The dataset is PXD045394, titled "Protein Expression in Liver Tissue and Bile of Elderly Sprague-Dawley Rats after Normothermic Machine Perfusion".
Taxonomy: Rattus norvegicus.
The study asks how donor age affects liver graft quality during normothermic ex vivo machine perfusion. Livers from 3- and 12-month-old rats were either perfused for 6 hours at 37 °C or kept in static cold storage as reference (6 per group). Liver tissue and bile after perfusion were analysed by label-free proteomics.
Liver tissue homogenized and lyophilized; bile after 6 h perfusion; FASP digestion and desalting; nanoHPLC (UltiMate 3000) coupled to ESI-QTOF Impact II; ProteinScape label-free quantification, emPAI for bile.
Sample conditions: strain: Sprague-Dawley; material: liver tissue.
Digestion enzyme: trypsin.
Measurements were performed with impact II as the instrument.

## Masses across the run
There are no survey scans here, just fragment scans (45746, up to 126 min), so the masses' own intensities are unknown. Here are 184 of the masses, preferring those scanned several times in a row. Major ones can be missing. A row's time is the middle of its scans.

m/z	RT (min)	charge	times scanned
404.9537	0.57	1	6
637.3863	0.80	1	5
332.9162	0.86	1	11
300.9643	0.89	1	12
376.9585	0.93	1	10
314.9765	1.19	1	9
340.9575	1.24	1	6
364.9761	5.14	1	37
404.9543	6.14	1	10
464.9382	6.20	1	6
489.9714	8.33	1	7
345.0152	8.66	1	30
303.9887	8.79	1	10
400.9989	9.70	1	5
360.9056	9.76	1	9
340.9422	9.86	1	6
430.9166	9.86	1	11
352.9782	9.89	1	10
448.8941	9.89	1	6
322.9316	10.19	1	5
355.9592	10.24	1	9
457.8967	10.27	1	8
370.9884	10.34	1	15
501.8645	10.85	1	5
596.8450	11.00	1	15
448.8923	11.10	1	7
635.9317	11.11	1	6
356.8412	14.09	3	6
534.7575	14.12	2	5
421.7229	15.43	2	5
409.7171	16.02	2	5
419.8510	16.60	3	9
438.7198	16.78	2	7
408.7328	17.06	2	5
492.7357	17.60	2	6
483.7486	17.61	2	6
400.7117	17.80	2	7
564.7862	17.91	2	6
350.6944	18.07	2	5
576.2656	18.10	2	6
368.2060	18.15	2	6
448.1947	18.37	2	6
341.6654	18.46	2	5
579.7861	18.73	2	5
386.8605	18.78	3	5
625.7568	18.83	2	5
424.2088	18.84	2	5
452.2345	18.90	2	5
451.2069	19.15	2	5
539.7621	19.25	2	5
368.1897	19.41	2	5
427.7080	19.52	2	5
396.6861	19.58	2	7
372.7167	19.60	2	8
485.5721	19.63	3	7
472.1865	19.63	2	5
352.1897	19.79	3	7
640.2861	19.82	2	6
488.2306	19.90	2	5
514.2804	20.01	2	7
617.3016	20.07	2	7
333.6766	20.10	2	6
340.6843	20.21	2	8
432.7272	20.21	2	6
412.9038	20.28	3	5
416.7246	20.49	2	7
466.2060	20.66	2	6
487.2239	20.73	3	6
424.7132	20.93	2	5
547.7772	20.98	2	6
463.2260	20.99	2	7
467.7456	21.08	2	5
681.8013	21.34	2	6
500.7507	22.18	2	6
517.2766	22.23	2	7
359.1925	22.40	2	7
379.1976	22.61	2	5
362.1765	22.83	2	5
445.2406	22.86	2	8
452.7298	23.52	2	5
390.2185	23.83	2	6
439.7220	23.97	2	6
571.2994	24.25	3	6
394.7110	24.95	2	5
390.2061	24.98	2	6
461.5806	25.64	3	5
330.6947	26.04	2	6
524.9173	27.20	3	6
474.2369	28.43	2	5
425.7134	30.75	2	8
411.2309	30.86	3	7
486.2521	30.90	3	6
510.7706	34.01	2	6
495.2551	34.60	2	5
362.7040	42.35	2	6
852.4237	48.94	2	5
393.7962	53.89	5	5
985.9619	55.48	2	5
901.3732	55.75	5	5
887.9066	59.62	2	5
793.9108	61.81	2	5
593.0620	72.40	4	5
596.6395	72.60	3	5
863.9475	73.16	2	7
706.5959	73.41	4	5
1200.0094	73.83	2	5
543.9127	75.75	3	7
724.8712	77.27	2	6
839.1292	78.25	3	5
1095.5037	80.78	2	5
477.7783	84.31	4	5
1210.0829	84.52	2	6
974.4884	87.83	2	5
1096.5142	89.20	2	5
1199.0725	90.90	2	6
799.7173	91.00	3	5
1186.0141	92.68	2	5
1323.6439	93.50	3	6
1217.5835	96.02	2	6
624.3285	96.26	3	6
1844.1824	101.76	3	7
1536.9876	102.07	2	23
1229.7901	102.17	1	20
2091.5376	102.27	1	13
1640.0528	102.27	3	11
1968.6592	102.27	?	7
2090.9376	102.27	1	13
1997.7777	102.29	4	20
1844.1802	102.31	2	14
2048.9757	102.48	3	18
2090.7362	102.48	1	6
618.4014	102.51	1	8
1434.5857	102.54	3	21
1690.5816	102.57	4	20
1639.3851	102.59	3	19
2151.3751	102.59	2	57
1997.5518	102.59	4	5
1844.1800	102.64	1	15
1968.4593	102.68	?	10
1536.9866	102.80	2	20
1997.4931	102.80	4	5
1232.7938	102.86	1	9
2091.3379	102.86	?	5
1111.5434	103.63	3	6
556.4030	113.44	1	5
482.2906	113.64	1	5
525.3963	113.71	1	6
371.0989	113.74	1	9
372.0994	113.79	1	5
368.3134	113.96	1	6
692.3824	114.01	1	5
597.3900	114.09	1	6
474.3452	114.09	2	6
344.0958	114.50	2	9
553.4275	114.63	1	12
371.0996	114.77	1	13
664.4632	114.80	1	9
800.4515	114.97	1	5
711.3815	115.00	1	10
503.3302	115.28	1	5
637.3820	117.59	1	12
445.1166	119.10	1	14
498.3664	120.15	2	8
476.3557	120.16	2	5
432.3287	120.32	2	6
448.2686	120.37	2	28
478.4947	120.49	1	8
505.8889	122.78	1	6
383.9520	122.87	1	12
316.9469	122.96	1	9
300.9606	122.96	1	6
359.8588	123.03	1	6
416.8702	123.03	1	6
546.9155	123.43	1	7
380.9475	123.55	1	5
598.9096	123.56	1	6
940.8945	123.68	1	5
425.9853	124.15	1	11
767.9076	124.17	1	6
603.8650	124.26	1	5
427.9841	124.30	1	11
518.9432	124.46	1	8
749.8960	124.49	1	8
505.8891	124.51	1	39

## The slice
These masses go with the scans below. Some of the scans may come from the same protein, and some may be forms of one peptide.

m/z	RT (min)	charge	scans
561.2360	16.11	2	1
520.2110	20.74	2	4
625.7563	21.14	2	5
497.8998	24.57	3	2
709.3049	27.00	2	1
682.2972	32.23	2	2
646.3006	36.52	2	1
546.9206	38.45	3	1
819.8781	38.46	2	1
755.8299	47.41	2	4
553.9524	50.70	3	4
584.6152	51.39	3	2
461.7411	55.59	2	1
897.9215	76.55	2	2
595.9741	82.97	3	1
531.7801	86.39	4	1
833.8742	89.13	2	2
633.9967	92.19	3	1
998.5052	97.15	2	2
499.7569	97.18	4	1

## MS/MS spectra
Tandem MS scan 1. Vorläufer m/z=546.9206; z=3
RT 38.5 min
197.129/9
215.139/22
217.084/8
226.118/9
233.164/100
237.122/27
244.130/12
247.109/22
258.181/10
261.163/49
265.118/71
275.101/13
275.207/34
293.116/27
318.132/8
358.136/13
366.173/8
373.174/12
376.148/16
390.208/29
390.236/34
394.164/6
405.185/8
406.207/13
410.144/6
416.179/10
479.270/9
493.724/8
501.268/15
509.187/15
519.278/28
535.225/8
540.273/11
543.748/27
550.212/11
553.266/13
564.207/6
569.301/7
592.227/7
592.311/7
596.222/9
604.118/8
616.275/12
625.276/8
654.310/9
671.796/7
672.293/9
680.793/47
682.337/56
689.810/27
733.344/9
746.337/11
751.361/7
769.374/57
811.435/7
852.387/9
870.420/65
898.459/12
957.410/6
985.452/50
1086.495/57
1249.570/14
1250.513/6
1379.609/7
Peak labels:
mz,ion
275.207,y2 +KK
390.236,y3 +D
519.278,y4 +E
682.337,y5 +Y
769.374,y6 +S
870.420,y7 +T
985.452,y8 +D
1086.495,y9 +T
543.748,y9²⁺
1249.570,y10 +Y
625.276,y10²⁺
689.810,y11²⁺ +E
746.337,y12²⁺ +L
261.163,b2 +FL
390.208,b3 +E
553.266,b4 +Y
654.310,b5 +T
957.410,b8 +DTS
258.181,y2-NH3
501.268,y4-H2O
751.361,y6-H2O
616.275,y10-H2O²⁺
680.793,y11-H2O²⁺
852.387,b7-H2O
233.164,a2
217.084,int(TD)
237.122,int(YT-CO)
244.130,int(DK)
247.109,int(YT-H2O)
265.118,int(YT)
275.101,int(EY-H2O)
293.116,int(EY)
318.132,int(TDT)
373.174,int(EDK)
376.148,int(EYT-H2O)
394.164,int(EYT)
509.187,int(EYTD)
Top hit: FLEYTDTSYEDKK (prob. 0.99)

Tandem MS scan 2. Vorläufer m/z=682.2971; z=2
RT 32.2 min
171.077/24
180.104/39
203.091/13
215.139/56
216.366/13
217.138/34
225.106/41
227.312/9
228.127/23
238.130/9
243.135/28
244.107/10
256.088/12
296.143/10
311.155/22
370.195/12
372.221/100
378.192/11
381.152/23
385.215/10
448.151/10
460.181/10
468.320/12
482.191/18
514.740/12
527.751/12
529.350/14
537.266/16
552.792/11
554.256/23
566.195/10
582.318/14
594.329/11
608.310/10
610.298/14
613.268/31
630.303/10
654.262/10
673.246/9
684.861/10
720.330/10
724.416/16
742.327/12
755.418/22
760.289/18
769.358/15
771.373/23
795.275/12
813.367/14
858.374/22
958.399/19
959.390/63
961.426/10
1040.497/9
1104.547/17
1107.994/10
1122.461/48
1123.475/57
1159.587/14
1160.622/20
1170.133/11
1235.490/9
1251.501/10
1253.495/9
Peak labels:
mz,ion
554.256,y4
742.327,y6 +TS
958.399,y8 +TD
243.135,b2 +LE
215.139,a2
Top hit: LEYTDTSYEDK (prob. 0.50)

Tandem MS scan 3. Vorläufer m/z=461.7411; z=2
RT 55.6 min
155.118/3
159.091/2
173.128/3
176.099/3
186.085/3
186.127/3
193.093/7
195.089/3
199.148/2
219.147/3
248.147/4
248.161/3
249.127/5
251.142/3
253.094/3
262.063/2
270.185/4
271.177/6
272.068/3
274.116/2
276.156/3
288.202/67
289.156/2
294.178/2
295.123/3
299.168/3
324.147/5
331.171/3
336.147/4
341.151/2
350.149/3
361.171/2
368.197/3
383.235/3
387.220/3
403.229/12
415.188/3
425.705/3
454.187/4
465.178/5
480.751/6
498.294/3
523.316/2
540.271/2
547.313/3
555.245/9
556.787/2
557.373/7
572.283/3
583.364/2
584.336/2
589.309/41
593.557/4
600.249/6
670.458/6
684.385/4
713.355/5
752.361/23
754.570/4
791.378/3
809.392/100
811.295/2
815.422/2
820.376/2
Peak labels:
mz,ion
288.202,y2 +IR
403.229,y3 +D
589.309,y4 +W
809.392,y6 +GY
271.177,y2-NH3
572.283,y4-NH3
791.378,y6-H2O
350.149,int(YW)
465.178,int(YWD)
159.091,immonium W
Top hit: LGYWDIR (prob. 0.99)

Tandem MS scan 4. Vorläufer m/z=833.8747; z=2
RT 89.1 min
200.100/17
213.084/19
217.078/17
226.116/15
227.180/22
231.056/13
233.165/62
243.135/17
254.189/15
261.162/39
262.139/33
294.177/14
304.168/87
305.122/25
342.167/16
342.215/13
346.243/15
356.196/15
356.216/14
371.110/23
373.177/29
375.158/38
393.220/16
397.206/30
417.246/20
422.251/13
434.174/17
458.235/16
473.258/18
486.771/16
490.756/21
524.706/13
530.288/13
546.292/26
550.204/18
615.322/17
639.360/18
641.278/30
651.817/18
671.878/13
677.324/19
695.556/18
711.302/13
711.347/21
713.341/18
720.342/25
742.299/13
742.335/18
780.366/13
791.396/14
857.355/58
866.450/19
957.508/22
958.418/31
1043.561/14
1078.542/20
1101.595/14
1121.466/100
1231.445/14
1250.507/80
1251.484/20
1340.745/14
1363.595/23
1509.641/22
Peak labels:
mz,ion
262.139,y2 +DK
641.278,y5 +SYE
742.335,y6 +T
857.355,y7 +D
958.418,y8 +T
1121.466,y9 +Y
1250.507,y10 +E
1363.595,y11 +L
304.168,b2 +(+43.01)-LF
417.246,b3 +L
546.292,b4 +E
373.177,y3-H2O
Top hit: (+43.01)-LFLEYTDTSYEDK (prob. 0.85)

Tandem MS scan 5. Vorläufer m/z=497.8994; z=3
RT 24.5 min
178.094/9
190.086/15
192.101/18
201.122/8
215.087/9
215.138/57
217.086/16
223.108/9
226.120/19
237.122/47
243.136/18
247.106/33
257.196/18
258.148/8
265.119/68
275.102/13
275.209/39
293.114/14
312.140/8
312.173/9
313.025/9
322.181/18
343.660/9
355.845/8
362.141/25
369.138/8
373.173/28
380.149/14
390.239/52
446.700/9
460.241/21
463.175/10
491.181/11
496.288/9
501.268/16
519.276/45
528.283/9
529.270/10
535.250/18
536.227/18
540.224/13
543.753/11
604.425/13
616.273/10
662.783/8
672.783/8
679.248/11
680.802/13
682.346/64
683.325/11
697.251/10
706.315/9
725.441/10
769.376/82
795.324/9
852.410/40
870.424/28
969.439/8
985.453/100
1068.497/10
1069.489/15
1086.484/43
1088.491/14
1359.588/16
Against scan 1, the neutral mass is about 147.06 Da lighter. The peaks in common include scan 1's y3, y4, y5, y6, y7, y8, y9 and y9²⁺. Shifted by that mass: that scan's b3 to 243.136 (b2 here).
Peak labels:
mz,ion
275.209,y2 +KK
390.239,y3 +D
519.276,y4 +E
682.346,y5 +Y
769.376,y6 +S
870.424,y7 +T
985.453,y8 +D
1086.484,y9 +T
543.753,y9²⁺
243.136,b2 +LE
257.196,y2-H2O
501.268,y4-H2O
852.410,y7-H2O
1068.497,y9-H2O
1069.489,y9-NH3
616.273,y10-H2O²⁺
680.802,y11-H2O²⁺
215.138,a2
237.122,int(YT-CO)
265.119,int(YT)
275.102,int(EY-H2O)
293.114,int(EY)
373.173,int(EDK)
380.149,int(YTD)
Top hit: LEYTDTSYEDKK (prob. 0.99)

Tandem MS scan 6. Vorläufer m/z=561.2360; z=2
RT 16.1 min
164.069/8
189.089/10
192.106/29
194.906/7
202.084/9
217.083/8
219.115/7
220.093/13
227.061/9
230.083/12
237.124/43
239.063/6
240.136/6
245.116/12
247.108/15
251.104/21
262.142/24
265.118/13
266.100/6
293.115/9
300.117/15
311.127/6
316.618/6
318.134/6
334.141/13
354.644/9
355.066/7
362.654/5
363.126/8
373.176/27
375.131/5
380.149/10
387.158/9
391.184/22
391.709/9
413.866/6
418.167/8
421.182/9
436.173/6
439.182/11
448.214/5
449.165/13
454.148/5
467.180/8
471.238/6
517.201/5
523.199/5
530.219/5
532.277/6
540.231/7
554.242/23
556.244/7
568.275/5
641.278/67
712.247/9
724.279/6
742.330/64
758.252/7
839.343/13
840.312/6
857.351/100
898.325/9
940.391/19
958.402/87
Compared with scan 4, this peptide measures about 545.28 Da lighter. Recurring here: scan 4's y2, y5, y6, y7 and y8.
Peak labels:
mz,ion
262.142,y2 +DK
391.184,y3 +E
554.242,y4 +Y
641.278,y5 +S
742.330,y6 +T
857.351,y7 +D
958.402,y8 +T
265.118,b2 +YT
380.149,b3 +D
245.116,y2-NH3
373.176,y3-H2O
362.654,y6-H2O²⁺
839.343,y7-H2O
840.312,y7-NH3
940.391,y8-H2O
247.108,b2-H2O
237.124,a2
189.089,int(TS)
217.083,int(TD)
251.104,int(SY)
293.115,int(YE)
467.180,int(DTSY)
Top hit: YTDTSYEDK (prob. 0.99)

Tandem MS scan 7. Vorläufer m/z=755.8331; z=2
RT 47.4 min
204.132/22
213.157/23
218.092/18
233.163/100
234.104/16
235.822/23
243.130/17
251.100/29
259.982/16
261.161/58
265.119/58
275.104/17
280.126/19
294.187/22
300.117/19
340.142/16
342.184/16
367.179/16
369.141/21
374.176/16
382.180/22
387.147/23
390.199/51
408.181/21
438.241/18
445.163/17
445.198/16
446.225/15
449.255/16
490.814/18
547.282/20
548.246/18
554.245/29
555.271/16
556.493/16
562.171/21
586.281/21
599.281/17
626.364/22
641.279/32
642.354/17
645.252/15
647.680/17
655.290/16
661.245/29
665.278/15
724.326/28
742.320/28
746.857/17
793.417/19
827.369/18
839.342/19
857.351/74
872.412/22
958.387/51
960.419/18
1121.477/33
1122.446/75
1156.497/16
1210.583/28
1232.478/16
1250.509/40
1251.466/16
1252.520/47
Relative to scan 1, the neutral mass is about 128.09 Da lighter. The peaks in common include that scan's b2 and b3. Moved by the same mass: scan 1's y5 to 554.245 (y4 here), y6 to 641.279 (y5 here), y7 to 742.320 (y6 here), y8 to 857.351 (y7 here), y9 to 958.387 (y8 here).
Peak labels:
mz,ion
554.245,y4
641.279,y5 +S
742.320,y6 +T
857.351,y7 +D
958.387,y8 +T
1121.477,y9 +Y
1250.509,y10 +E
261.161,b2 +FL
390.199,b3 +E
724.326,y6-H2O
839.342,y7-H2O
1232.478,y10-H2O
233.163,a2
Top hit: FLEYTDTSYEDK (prob. 0.99)

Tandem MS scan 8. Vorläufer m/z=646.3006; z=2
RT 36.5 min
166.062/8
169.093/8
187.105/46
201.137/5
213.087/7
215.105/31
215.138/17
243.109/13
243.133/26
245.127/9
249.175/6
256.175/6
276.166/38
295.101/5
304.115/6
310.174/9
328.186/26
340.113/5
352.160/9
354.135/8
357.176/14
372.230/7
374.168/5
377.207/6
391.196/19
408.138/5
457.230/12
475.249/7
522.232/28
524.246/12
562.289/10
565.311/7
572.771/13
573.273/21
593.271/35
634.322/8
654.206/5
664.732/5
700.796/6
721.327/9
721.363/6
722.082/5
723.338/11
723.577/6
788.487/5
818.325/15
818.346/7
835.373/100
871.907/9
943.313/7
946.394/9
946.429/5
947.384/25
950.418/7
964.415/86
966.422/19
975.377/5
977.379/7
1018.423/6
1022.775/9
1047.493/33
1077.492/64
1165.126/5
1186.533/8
Peak labels:
mz,ion
276.166,y2 +TR
391.196,y3 +D
522.232,y4 +M
593.271,y5 +A
721.327,y6 +Q
835.373,y7 +N
964.415,y8 +E
1077.492,y9 +L
215.105,b2 +DV
328.186,b3 +L
457.230,b4 +E
374.168,y3-NH3
352.160,y6-H2O²⁺
818.346,y7-NH3
946.394,y8-H2O
947.384,y8-NH3
310.174,b3-H2O
187.105,a2
215.138,int(LE-CO)
243.109,int(NQ)
243.133,int(LE)
357.176,int(LEN)
Top hit: DVLENQAMDTR (prob. 0.99)

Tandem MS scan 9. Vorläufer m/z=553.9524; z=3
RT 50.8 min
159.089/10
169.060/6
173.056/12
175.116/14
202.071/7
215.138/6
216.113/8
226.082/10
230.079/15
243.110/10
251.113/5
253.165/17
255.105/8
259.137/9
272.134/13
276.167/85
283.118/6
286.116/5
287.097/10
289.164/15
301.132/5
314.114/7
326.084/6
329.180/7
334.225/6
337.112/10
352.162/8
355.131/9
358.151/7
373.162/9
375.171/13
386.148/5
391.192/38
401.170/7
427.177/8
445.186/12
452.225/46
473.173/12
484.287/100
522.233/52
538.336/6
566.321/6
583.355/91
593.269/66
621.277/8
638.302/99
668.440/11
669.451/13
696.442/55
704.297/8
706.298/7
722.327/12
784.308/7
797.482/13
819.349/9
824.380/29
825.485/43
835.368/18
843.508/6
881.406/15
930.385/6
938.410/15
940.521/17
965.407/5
Compared with scan 8, this peptide measures about 368.25 Da heavier. Recurring here: scan 8's y2, y3, y4, y5 and y7. Moved by the same mass: scan 8's b2 to 583.355 (b5 here), b3 to 696.442 (b6 here), b4 to 825.485 (b7 here).
Peak labels:
mz,ion
175.116,y1 +R
276.167,y2 +T
391.192,y3 +D
522.233,y4 +M
593.269,y5 +A
835.368,y7 +NQ
484.287,b4
583.355,b5 +V
696.442,b6 +L
825.485,b7 +E
259.137,y2-NH3
704.297,y6-NH3
352.162,y6-H2O²⁺
253.165,b2-NH3
566.321,b5-NH3
668.440,a6
797.482,a7
243.110,int(NQ)
445.186,int(NQAM)
Top hit: IRVDVLENQAMDTR (prob. 0.99)

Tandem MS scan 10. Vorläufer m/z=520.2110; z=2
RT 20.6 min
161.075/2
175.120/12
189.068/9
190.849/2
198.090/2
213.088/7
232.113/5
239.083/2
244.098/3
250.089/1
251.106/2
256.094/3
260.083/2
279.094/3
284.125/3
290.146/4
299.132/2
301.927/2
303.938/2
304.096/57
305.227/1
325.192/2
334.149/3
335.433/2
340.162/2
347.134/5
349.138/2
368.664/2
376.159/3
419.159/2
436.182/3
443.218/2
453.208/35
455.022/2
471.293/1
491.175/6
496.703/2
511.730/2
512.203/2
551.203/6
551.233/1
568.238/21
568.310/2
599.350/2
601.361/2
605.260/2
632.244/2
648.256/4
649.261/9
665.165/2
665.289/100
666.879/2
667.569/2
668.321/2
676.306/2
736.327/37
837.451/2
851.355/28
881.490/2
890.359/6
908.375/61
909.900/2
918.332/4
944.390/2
Peak labels:
mz,ion
175.120,y1 +R
290.146,y2 +D
453.208,y3 +Y
568.238,y4 +D
665.289,y5 +P
736.327,y6 +A
368.664,y6²⁺
851.355,y7 +D
908.375,y8 +G
189.068,b2 +MG
304.096,b3 +D
436.182,y3-NH3
551.203,y4-NH3
648.256,y5-NH3
890.359,y8-H2O
161.075,a2
213.088,int(PD)
284.125,int(DAP)
491.175,int(PDYD)
Top hit: MGDAPDYDR (prob. 0.99)

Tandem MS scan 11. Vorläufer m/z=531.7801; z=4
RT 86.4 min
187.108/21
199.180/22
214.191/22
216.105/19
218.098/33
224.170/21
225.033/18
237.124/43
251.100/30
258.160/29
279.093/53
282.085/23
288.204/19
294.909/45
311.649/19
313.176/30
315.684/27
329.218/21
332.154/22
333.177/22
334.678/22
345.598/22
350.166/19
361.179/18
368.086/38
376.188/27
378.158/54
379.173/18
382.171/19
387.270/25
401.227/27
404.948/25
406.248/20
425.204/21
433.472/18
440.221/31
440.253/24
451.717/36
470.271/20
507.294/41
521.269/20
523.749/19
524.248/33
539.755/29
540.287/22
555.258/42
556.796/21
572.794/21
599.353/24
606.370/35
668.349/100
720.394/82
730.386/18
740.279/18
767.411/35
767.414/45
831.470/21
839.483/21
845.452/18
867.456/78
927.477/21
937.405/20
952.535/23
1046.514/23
Peak labels:
mz,ion
555.258,y4
668.349,y5 +L
334.678,y5²⁺
767.414,y6 +V
572.794,y9²⁺ +VYD
540.287,y13³⁺
720.394,b6
867.456,b7 +F
214.191,a2
376.188,int(DFL)
Top hit: KITYVDFLVYDVLDQHR (prob. 0.85)

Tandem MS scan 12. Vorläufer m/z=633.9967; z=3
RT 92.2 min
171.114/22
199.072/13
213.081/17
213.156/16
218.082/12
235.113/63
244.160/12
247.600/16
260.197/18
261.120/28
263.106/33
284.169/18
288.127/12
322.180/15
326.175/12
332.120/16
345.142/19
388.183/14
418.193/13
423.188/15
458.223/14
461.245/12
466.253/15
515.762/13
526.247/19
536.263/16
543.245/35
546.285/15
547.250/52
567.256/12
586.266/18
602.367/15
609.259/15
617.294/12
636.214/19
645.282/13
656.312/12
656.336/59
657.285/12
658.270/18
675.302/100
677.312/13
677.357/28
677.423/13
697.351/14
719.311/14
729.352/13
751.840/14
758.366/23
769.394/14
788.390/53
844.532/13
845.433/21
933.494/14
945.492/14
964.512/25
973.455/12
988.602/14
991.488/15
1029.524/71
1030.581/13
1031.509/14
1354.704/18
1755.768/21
Peak labels:
mz,ion
284.169,y2 +HK
543.245,y5 +DGS
656.336,y6 +I
1029.524,y9 +PYL
1354.704,y12 +PN(+0.98)L
171.114,b2 +LG
546.285,b5 +LDF
758.366,b7 +PN(+0.98)
458.223,y8-NH3²⁺
Top hit: LGLDFPN(+0.98)LPYLIDGSHK (prob. 0.60); else LGLDFPNLPYLIDGSHK picked at isotope +1 (prob. 0.05)

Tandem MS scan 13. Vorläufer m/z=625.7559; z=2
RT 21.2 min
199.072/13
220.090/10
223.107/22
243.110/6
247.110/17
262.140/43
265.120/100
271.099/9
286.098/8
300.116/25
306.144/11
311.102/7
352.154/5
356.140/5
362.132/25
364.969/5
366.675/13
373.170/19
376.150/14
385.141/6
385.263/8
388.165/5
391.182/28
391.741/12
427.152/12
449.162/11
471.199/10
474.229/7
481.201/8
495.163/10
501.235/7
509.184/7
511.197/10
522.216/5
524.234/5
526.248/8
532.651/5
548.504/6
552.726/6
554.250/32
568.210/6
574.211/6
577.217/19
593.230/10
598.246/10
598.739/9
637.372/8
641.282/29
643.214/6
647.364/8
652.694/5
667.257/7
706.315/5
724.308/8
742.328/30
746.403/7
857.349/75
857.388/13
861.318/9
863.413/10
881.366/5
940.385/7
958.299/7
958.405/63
Compared with scan 6, the neutral mass is about 129.04 Da heavier. Shared peaks include that scan's y2, y3, y4, y5, y6, y7 and y8. Shifted by that mass: scan 6's b3 to 509.184 (b4 here).
Peak labels:
mz,ion
262.140,y2 +DK
391.182,y3 +E
554.250,y4 +Y
641.282,y5 +S
742.328,y6 +T
857.349,y7 +D
958.405,y8 +T
509.184,b4
373.170,y3-H2O
724.308,y6-H2O
940.385,y8-H2O
471.199,y8-NH3²⁺
552.726,y9-NH3²⁺
376.150,b3-H2O
265.120,a2
352.154,int(TSY)
Top hit: EYTDTSYEDK (prob. 0.99)

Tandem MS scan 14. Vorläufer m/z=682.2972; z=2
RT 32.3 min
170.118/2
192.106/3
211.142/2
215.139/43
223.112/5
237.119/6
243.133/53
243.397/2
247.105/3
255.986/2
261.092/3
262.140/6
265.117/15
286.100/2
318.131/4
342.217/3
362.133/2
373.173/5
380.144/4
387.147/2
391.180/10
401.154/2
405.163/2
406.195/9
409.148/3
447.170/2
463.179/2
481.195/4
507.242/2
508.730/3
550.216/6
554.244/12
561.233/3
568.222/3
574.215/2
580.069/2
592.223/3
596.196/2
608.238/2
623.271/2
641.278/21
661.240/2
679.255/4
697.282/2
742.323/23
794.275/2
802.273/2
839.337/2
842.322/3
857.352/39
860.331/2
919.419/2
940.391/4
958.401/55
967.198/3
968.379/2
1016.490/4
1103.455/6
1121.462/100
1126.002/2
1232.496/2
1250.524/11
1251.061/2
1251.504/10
Against scan 13, this peptide measures about 113.08 Da heavier. Recurring here: scan 13's y2, y3, y4, y5, y6, y7 and y8.
Peak labels:
mz,ion
262.140,y2 +DK
391.180,y3 +E
554.244,y4 +Y
641.278,y5 +S
742.323,y6 +T
857.352,y7 +D
958.401,y8 +T
1121.462,y9 +Y
561.233,y9²⁺
243.133,b2 +LE
406.195,b3 +Y
507.242,b4 +T
373.173,y3-H2O
623.271,y5-H2O
839.337,y7-H2O
940.391,y8-H2O
1103.455,y9-H2O
1232.496,y10-H2O
215.139,a2
247.105,int(YT-H2O)
265.117,int(YT)
318.131,int(TDT)
362.133,int(YTD-H2O)
380.144,int(YTD)
405.163,int(TDTS)
481.195,int(YTDT)
Top hit: LEYTDTSYEDK (prob. 0.99)

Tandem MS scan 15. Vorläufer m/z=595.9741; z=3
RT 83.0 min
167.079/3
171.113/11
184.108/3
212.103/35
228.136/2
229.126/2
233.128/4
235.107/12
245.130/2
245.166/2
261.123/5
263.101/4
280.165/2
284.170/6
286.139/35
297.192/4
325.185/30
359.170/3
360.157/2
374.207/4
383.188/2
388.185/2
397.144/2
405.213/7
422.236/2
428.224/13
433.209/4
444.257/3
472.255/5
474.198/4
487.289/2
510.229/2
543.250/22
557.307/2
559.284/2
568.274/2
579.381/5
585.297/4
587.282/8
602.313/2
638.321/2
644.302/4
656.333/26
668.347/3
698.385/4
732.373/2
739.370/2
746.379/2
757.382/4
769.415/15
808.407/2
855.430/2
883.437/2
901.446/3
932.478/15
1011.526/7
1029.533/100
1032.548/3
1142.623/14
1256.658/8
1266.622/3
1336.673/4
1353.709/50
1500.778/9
Peak labels:
mz,ion
284.170,y2 +HK
428.224,y4 +GS
543.250,y5 +D
656.333,y6 +I
769.415,y7 +L
932.478,y8 +Y
1029.533,y9 +P
1142.623,y10 +L
1256.658,y11 +N
1353.709,y12 +P
1500.778,y13 +F
808.407,y14²⁺ +D
171.113,b2 +GL
286.139,b3 +D
433.209,b4 +F
644.302,b6 +PN
757.382,b7 +L
638.321,y6-H2O
1011.526,y9-H2O
1336.673,y12-NH3
668.347,y12-H2O²⁺
739.370,b7-H2O
405.213,a4
184.108,int(PN-CO)
212.103,int(PN)
228.136,int(NL)
233.128,int(PY-CO)
235.107,int(DF-CO)
245.130,int(FP)
261.123,int(PY)
263.101,int(DF)
325.185,int(PNL)
359.170,int(FPN)
360.157,int(DFP)
374.207,int(LPY)
397.144,int(DGSH)
422.236,int(PNLP)
472.255,int(FPNL)
474.198,int(DFPN)
487.289,int(LPYL)
585.297,int(PNLPY)
602.313,int(PYLID)
698.385,int(PNLPYL)
Top hit: GLDFPNLPYLIDGSHK (prob. 0.99)

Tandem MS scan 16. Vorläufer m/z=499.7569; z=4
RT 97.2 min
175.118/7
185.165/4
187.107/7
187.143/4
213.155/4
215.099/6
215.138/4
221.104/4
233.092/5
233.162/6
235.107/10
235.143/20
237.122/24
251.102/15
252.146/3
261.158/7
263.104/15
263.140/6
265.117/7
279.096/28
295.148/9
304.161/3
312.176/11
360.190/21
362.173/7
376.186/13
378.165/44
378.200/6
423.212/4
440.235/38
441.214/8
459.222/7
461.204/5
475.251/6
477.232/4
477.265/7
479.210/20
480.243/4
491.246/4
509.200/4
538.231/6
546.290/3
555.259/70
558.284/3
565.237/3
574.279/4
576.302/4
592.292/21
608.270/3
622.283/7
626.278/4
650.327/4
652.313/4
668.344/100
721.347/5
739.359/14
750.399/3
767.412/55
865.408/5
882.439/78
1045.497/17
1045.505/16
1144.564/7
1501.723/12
Relative to scan 11, this peptide measures about 128.09 Da lighter. The peaks in common include that scan's y4, y5 and y6. Moved by the same mass: that scan's b6 to 592.292 (b5 here), b7 to 739.359 (b6 here).
Peak labels:
mz,ion
175.118,y1 +R
312.176,y2 +H
440.235,y3 +Q
555.259,y4 +D
668.344,y5 +L
767.412,y6 +V
882.439,y7 +D
1045.505,y8 +Y
1144.564,y9 +V
215.138,b2 +IT
378.200,b3 +Y
477.265,b4 +V
592.292,b5 +D
739.359,b6 +F
295.148,y2-NH3
423.212,y3-NH3
538.231,y4-NH3
650.327,y5-H2O
865.408,y7-NH3
1501.723,y12-H2O
360.190,b3-H2O
574.279,b5-H2O
721.347,b6-H2O
187.143,a2
187.107,int(VD-CO)
215.099,int(VD)
233.162,int(FL-CO)
235.107,int(DF-CO)
237.122,int(TY-CO)
251.102,int(YD-CO)
261.158,int(FL)
263.104,int(DF)
265.117,int(TY)
279.096,int(YD)
376.186,int(DFL)
378.165,int(YVD)
475.251,int(VDFL)
477.232,int(VYDV)
479.210,int(TYVD)
491.246,int(LVYD)
Top hit: ITYVDFLVYDVLDQHR (prob. 0.99)

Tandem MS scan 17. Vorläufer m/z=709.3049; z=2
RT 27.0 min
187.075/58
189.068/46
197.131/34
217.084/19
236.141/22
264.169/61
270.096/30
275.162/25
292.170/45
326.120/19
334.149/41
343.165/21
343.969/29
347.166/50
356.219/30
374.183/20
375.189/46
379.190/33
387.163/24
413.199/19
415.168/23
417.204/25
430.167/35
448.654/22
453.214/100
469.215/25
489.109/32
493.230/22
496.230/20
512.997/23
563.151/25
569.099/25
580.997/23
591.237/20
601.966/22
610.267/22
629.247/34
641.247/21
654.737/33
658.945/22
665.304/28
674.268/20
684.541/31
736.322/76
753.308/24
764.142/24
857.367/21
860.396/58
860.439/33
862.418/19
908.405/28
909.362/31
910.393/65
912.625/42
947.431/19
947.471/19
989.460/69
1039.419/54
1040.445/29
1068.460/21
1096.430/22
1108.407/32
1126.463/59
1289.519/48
Against scan 10, the neutral mass is about 378.19 Da heavier. Shared peaks include scan 10's y3, y5 and y6.
Peak labels:
mz,ion
453.214,y3 +YDR
665.304,y5 +PD
736.322,y6 +A
1039.419,y9 +MGD
1126.463,y10 +S
1289.519,y11 +Y
292.170,b2 +KY
379.190,b3 +S
264.169,a2
Top hit: KYSMGDAPDYDR (prob. 0.90)

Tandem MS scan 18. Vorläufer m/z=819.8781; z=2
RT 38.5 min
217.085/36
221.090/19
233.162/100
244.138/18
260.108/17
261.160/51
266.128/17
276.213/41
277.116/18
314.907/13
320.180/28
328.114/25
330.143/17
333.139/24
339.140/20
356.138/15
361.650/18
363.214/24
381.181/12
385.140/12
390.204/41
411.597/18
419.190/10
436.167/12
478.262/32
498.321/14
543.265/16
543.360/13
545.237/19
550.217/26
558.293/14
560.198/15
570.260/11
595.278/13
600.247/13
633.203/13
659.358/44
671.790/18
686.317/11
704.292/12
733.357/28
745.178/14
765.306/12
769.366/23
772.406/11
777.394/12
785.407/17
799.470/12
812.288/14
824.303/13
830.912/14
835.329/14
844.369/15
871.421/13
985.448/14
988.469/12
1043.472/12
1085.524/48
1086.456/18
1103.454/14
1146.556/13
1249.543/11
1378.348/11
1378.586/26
Peak labels:
mz,ion
769.366,y6
985.448,y8 +DT
1378.586,y11 +EYT
261.160,b2 +FL
390.204,b3 +E
1249.543,b10
233.162,a2
Top hit: FLEYTDTSYEDKK (prob. 0.35)

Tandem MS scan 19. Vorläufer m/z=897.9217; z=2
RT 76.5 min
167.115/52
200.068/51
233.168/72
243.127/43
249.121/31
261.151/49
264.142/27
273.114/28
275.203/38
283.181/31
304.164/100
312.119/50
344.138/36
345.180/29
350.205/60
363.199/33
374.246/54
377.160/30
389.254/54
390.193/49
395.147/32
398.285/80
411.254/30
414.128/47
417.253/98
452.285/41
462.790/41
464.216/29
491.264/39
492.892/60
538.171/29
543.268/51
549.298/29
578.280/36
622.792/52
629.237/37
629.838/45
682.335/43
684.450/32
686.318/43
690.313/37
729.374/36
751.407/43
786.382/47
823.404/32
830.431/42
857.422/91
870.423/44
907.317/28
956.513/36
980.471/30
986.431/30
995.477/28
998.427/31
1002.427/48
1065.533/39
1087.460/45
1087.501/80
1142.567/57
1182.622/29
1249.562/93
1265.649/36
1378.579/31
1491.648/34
Peak labels:
mz,ion
275.203,y2 +KK
682.335,y5 +YED
870.423,y7 +TS
1249.562,y10 +YTD
1378.579,y11 +E
1491.648,y12 +L
304.164,b2 +(+43.01)-LF
417.253,b3 +L
389.254,a3
Top hit: (+43.01)-LFLEYTDTSYEDKK (prob. 0.35)

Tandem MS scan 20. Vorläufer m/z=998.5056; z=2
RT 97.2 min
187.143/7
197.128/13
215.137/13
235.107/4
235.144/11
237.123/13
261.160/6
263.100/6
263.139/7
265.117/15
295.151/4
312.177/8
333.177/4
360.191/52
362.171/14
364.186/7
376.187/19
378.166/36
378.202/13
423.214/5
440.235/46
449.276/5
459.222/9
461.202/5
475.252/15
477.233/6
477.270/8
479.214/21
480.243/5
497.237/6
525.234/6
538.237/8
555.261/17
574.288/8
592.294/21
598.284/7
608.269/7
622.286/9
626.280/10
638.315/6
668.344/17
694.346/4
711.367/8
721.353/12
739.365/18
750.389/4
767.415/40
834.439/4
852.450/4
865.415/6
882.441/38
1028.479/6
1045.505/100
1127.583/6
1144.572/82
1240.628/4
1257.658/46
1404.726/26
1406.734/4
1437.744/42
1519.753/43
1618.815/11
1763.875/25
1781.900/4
The same neutral mass as scan 16, at another charge and at about the same time. Recurring here: that scan's y2, y3, y4, y5, y6, y7, y8 and y9.
Peak labels:
mz,ion
312.177,y2 +HR
440.235,y3 +Q
555.261,y4 +D
668.344,y5 +L
767.415,y6 +V
882.441,y7 +D
1045.505,y8 +Y
1144.572,y9 +V
1257.658,y10 +L
1404.726,y11 +F
1519.753,y12 +D
1618.815,y13 +V
215.137,b2 +IT
378.202,b3 +Y
477.270,b4 +V
592.294,b5 +D
739.365,b6 +F
852.450,b7 +L
295.151,y2-NH3
423.214,y3-NH3
538.237,y4-NH3
750.389,y6-NH3
865.415,y7-NH3
1028.479,y8-NH3
1240.628,y10-NH3
694.346,y11-NH3²⁺
1763.875,y14-H2O
197.128,b2-H2O
360.191,b3-H2O
574.288,b5-H2O
721.353,b6-H2O
834.439,b7-H2O
187.143,a2
449.276,a4
711.367,a6
235.107,int(DF-CO)
235.144,int(YV-CO)
237.123,int(TY-CO)
261.160,int(FL)
263.100,int(DF)
263.139,int(YV)
265.117,int(TY)
362.171,int(VDF)
364.186,int(TYV)
376.187,int(DFL)
378.166,int(YVD)
475.252,int(VDFL)
477.233,int(VYDV)
479.214,int(TYVD)
525.234,int(YVDF)
Top hit: ITYVDFLVYDVLDQHR (prob. 0.99)

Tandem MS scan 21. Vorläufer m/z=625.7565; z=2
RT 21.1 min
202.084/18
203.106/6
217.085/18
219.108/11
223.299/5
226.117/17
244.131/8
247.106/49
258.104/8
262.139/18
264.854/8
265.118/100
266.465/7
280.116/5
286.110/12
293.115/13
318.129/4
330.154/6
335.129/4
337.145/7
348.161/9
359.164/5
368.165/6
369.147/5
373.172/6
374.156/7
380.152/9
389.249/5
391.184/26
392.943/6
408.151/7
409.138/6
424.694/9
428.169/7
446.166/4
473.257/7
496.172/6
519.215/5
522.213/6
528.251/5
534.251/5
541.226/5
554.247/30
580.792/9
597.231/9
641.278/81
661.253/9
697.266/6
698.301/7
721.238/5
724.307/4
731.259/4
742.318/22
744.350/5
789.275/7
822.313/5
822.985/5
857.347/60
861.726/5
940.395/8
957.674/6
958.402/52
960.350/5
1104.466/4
Same precursor as scan 13 and at about the same time. The peaks in common include scan 13's y2, y3, y4, y5, y6, y7 and y8.
Peak labels:
mz,ion
262.139,y2 +DK
391.184,y3 +E
554.247,y4 +Y
641.278,y5 +S
742.318,y6 +T
857.347,y7 +D
958.402,y8 +T
293.115,b2 +EY
697.266,b6
244.131,y2-H2O
373.172,y3-H2O
374.156,y3-NH3
724.307,y6-H2O
940.395,y8-H2O
265.118,a2
318.129,int(TDT)
Top hit: EYTDTSYEDK (prob. 0.99)

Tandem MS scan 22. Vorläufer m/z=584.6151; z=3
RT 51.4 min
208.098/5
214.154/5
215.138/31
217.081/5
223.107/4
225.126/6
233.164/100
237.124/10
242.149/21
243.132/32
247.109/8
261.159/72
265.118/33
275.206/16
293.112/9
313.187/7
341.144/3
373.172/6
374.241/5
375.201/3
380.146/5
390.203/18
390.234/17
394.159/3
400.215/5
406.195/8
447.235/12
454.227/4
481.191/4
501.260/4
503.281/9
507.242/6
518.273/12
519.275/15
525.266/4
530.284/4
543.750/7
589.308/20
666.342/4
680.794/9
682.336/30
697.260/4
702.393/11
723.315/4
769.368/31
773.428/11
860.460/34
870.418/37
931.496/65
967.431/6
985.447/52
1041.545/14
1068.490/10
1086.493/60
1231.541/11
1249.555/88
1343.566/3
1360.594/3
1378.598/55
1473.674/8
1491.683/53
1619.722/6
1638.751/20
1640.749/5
Relative to scan 1, the neutral mass is about 113.08 Da heavier. Shared peaks include that scan's y4, y5, y6, y7, y8, y9, y9²⁺ and y10. Shifted by that mass: scan 1's b2 to 374.241 (b3 here), b3 to 503.281 (b4 here), b4 to 666.342 (b5 here).
Peak labels:
mz,ion
275.206,y2 +KK
390.234,y3 +D
519.275,y4 +E
682.336,y5 +Y
769.368,y6 +S
870.418,y7 +T
985.447,y8 +D
1086.493,y9 +T
543.750,y9²⁺
1249.555,y10 +Y
1378.598,y11 +E
1491.683,y12 +L
1638.751,y13 +F
261.159,b2 +LF
374.241,b3 +L
503.281,b4 +E
666.342,b5 +Y
501.260,y4-H2O
967.431,y8-H2O
1068.490,y9-H2O
1231.541,y10-H2O
1360.594,y11-H2O
680.794,y11-H2O²⁺
1473.674,y12-H2O
233.164,a2
215.138,int(LE-CO)
217.081,int(TD)
237.124,int(YT-CO)
243.132,int(LE)
247.109,int(YT-H2O)
265.118,int(YT)
293.112,int(EY)
373.172,int(EDK)
380.146,int(YTD)
390.203,int(FLE)
394.159,int(EYT)
406.195,int(LEY)
481.191,int(YTDT)
507.242,int(LEYT)
Top hit: LFLEYTDTSYEDKK (prob. 0.99)

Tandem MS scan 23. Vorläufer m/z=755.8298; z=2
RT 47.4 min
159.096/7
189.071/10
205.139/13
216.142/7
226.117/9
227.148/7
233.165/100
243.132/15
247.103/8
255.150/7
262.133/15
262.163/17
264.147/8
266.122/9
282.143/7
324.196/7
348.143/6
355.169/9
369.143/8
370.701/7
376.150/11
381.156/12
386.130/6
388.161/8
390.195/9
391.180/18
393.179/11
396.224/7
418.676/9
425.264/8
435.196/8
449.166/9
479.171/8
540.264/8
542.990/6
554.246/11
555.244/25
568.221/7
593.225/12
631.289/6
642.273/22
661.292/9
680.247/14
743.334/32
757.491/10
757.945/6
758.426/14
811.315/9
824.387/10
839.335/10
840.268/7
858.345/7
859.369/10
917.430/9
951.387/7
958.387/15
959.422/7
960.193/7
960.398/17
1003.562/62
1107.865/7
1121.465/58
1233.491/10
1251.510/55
The same precursor as scan 7 and at about the same time. The peaks in common include scan 7's y4, y8 and y9.
Peak labels:
mz,ion
391.180,y3 +EDK
554.246,y4 +Y
958.387,y8
1121.465,y9 +Y
839.335,y7-H2O
1233.491,y10-NH3
233.165,a2
Top hit: FLEYTDTSYEDK (prob. 0.70)

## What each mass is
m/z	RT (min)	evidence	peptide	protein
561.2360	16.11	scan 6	YTDTSYEDK	Gstm2
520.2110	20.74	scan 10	MGDAPDYDR	Gstm2 (or a close relative)
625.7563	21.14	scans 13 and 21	EYTDTSYEDK	Gstm2
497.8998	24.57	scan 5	LEYTDTSYEDKK	Gstm2
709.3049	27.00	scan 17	KYSMGDAPDYDR	Gstm2
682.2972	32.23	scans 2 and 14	LEYTDTSYEDK	Gstm2
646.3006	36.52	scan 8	DVLENQAMDTR	Gstm2
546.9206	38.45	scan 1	FLEYTDTSYEDKK	Gstm2
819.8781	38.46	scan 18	FLEYTDTSYEDKK (only a guess)	Gstm2, if the peptide is right
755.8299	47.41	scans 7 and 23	FLEYTDTSYEDK	Gstm2
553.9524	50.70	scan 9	IRVDVLENQAMDTR	Gstm2
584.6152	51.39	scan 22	LFLEYTDTSYEDKK	Gstm2
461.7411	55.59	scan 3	LGYWDIR	Gstm2 (or a close relative)
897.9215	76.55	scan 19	(+43.01)-LFLEYTDTSYEDKK (only a guess)	Gstm2, if the peptide is right
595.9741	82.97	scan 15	GLDFPNLPYLIDGSHK	Gstm2 (or a close relative)
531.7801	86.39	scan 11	KITYVDFLVYDVLDQHR	Gstm2
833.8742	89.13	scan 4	(+43.01)-LFLEYTDTSYEDK	Gstm2
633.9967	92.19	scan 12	LGLDFPN(+0.98)LPYLIDGSHK (uncertain)	Gstm2 (or a close relative), if the peptide is right
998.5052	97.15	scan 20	ITYVDFLVYDVLDQHR	Gstm2
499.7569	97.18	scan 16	ITYVDFLVYDVLDQHR	Gstm2

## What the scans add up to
- Scans 1, 3, 4, 5, 6, 7, 8, 9, 10, 11, 13, 14, 15, 16, 17, 20, 21 and 22: 16 peptides of Glutathione S-transferase Mu 2 (Gstm2, P08010). These scans cover residues 5-11, 19-43, 54-69, 95-108 and 152-168 of its 218 residues. 3 of the peptides could also come from a close relative. Scans 2, 12, 18, 19 and 23 may belong here too.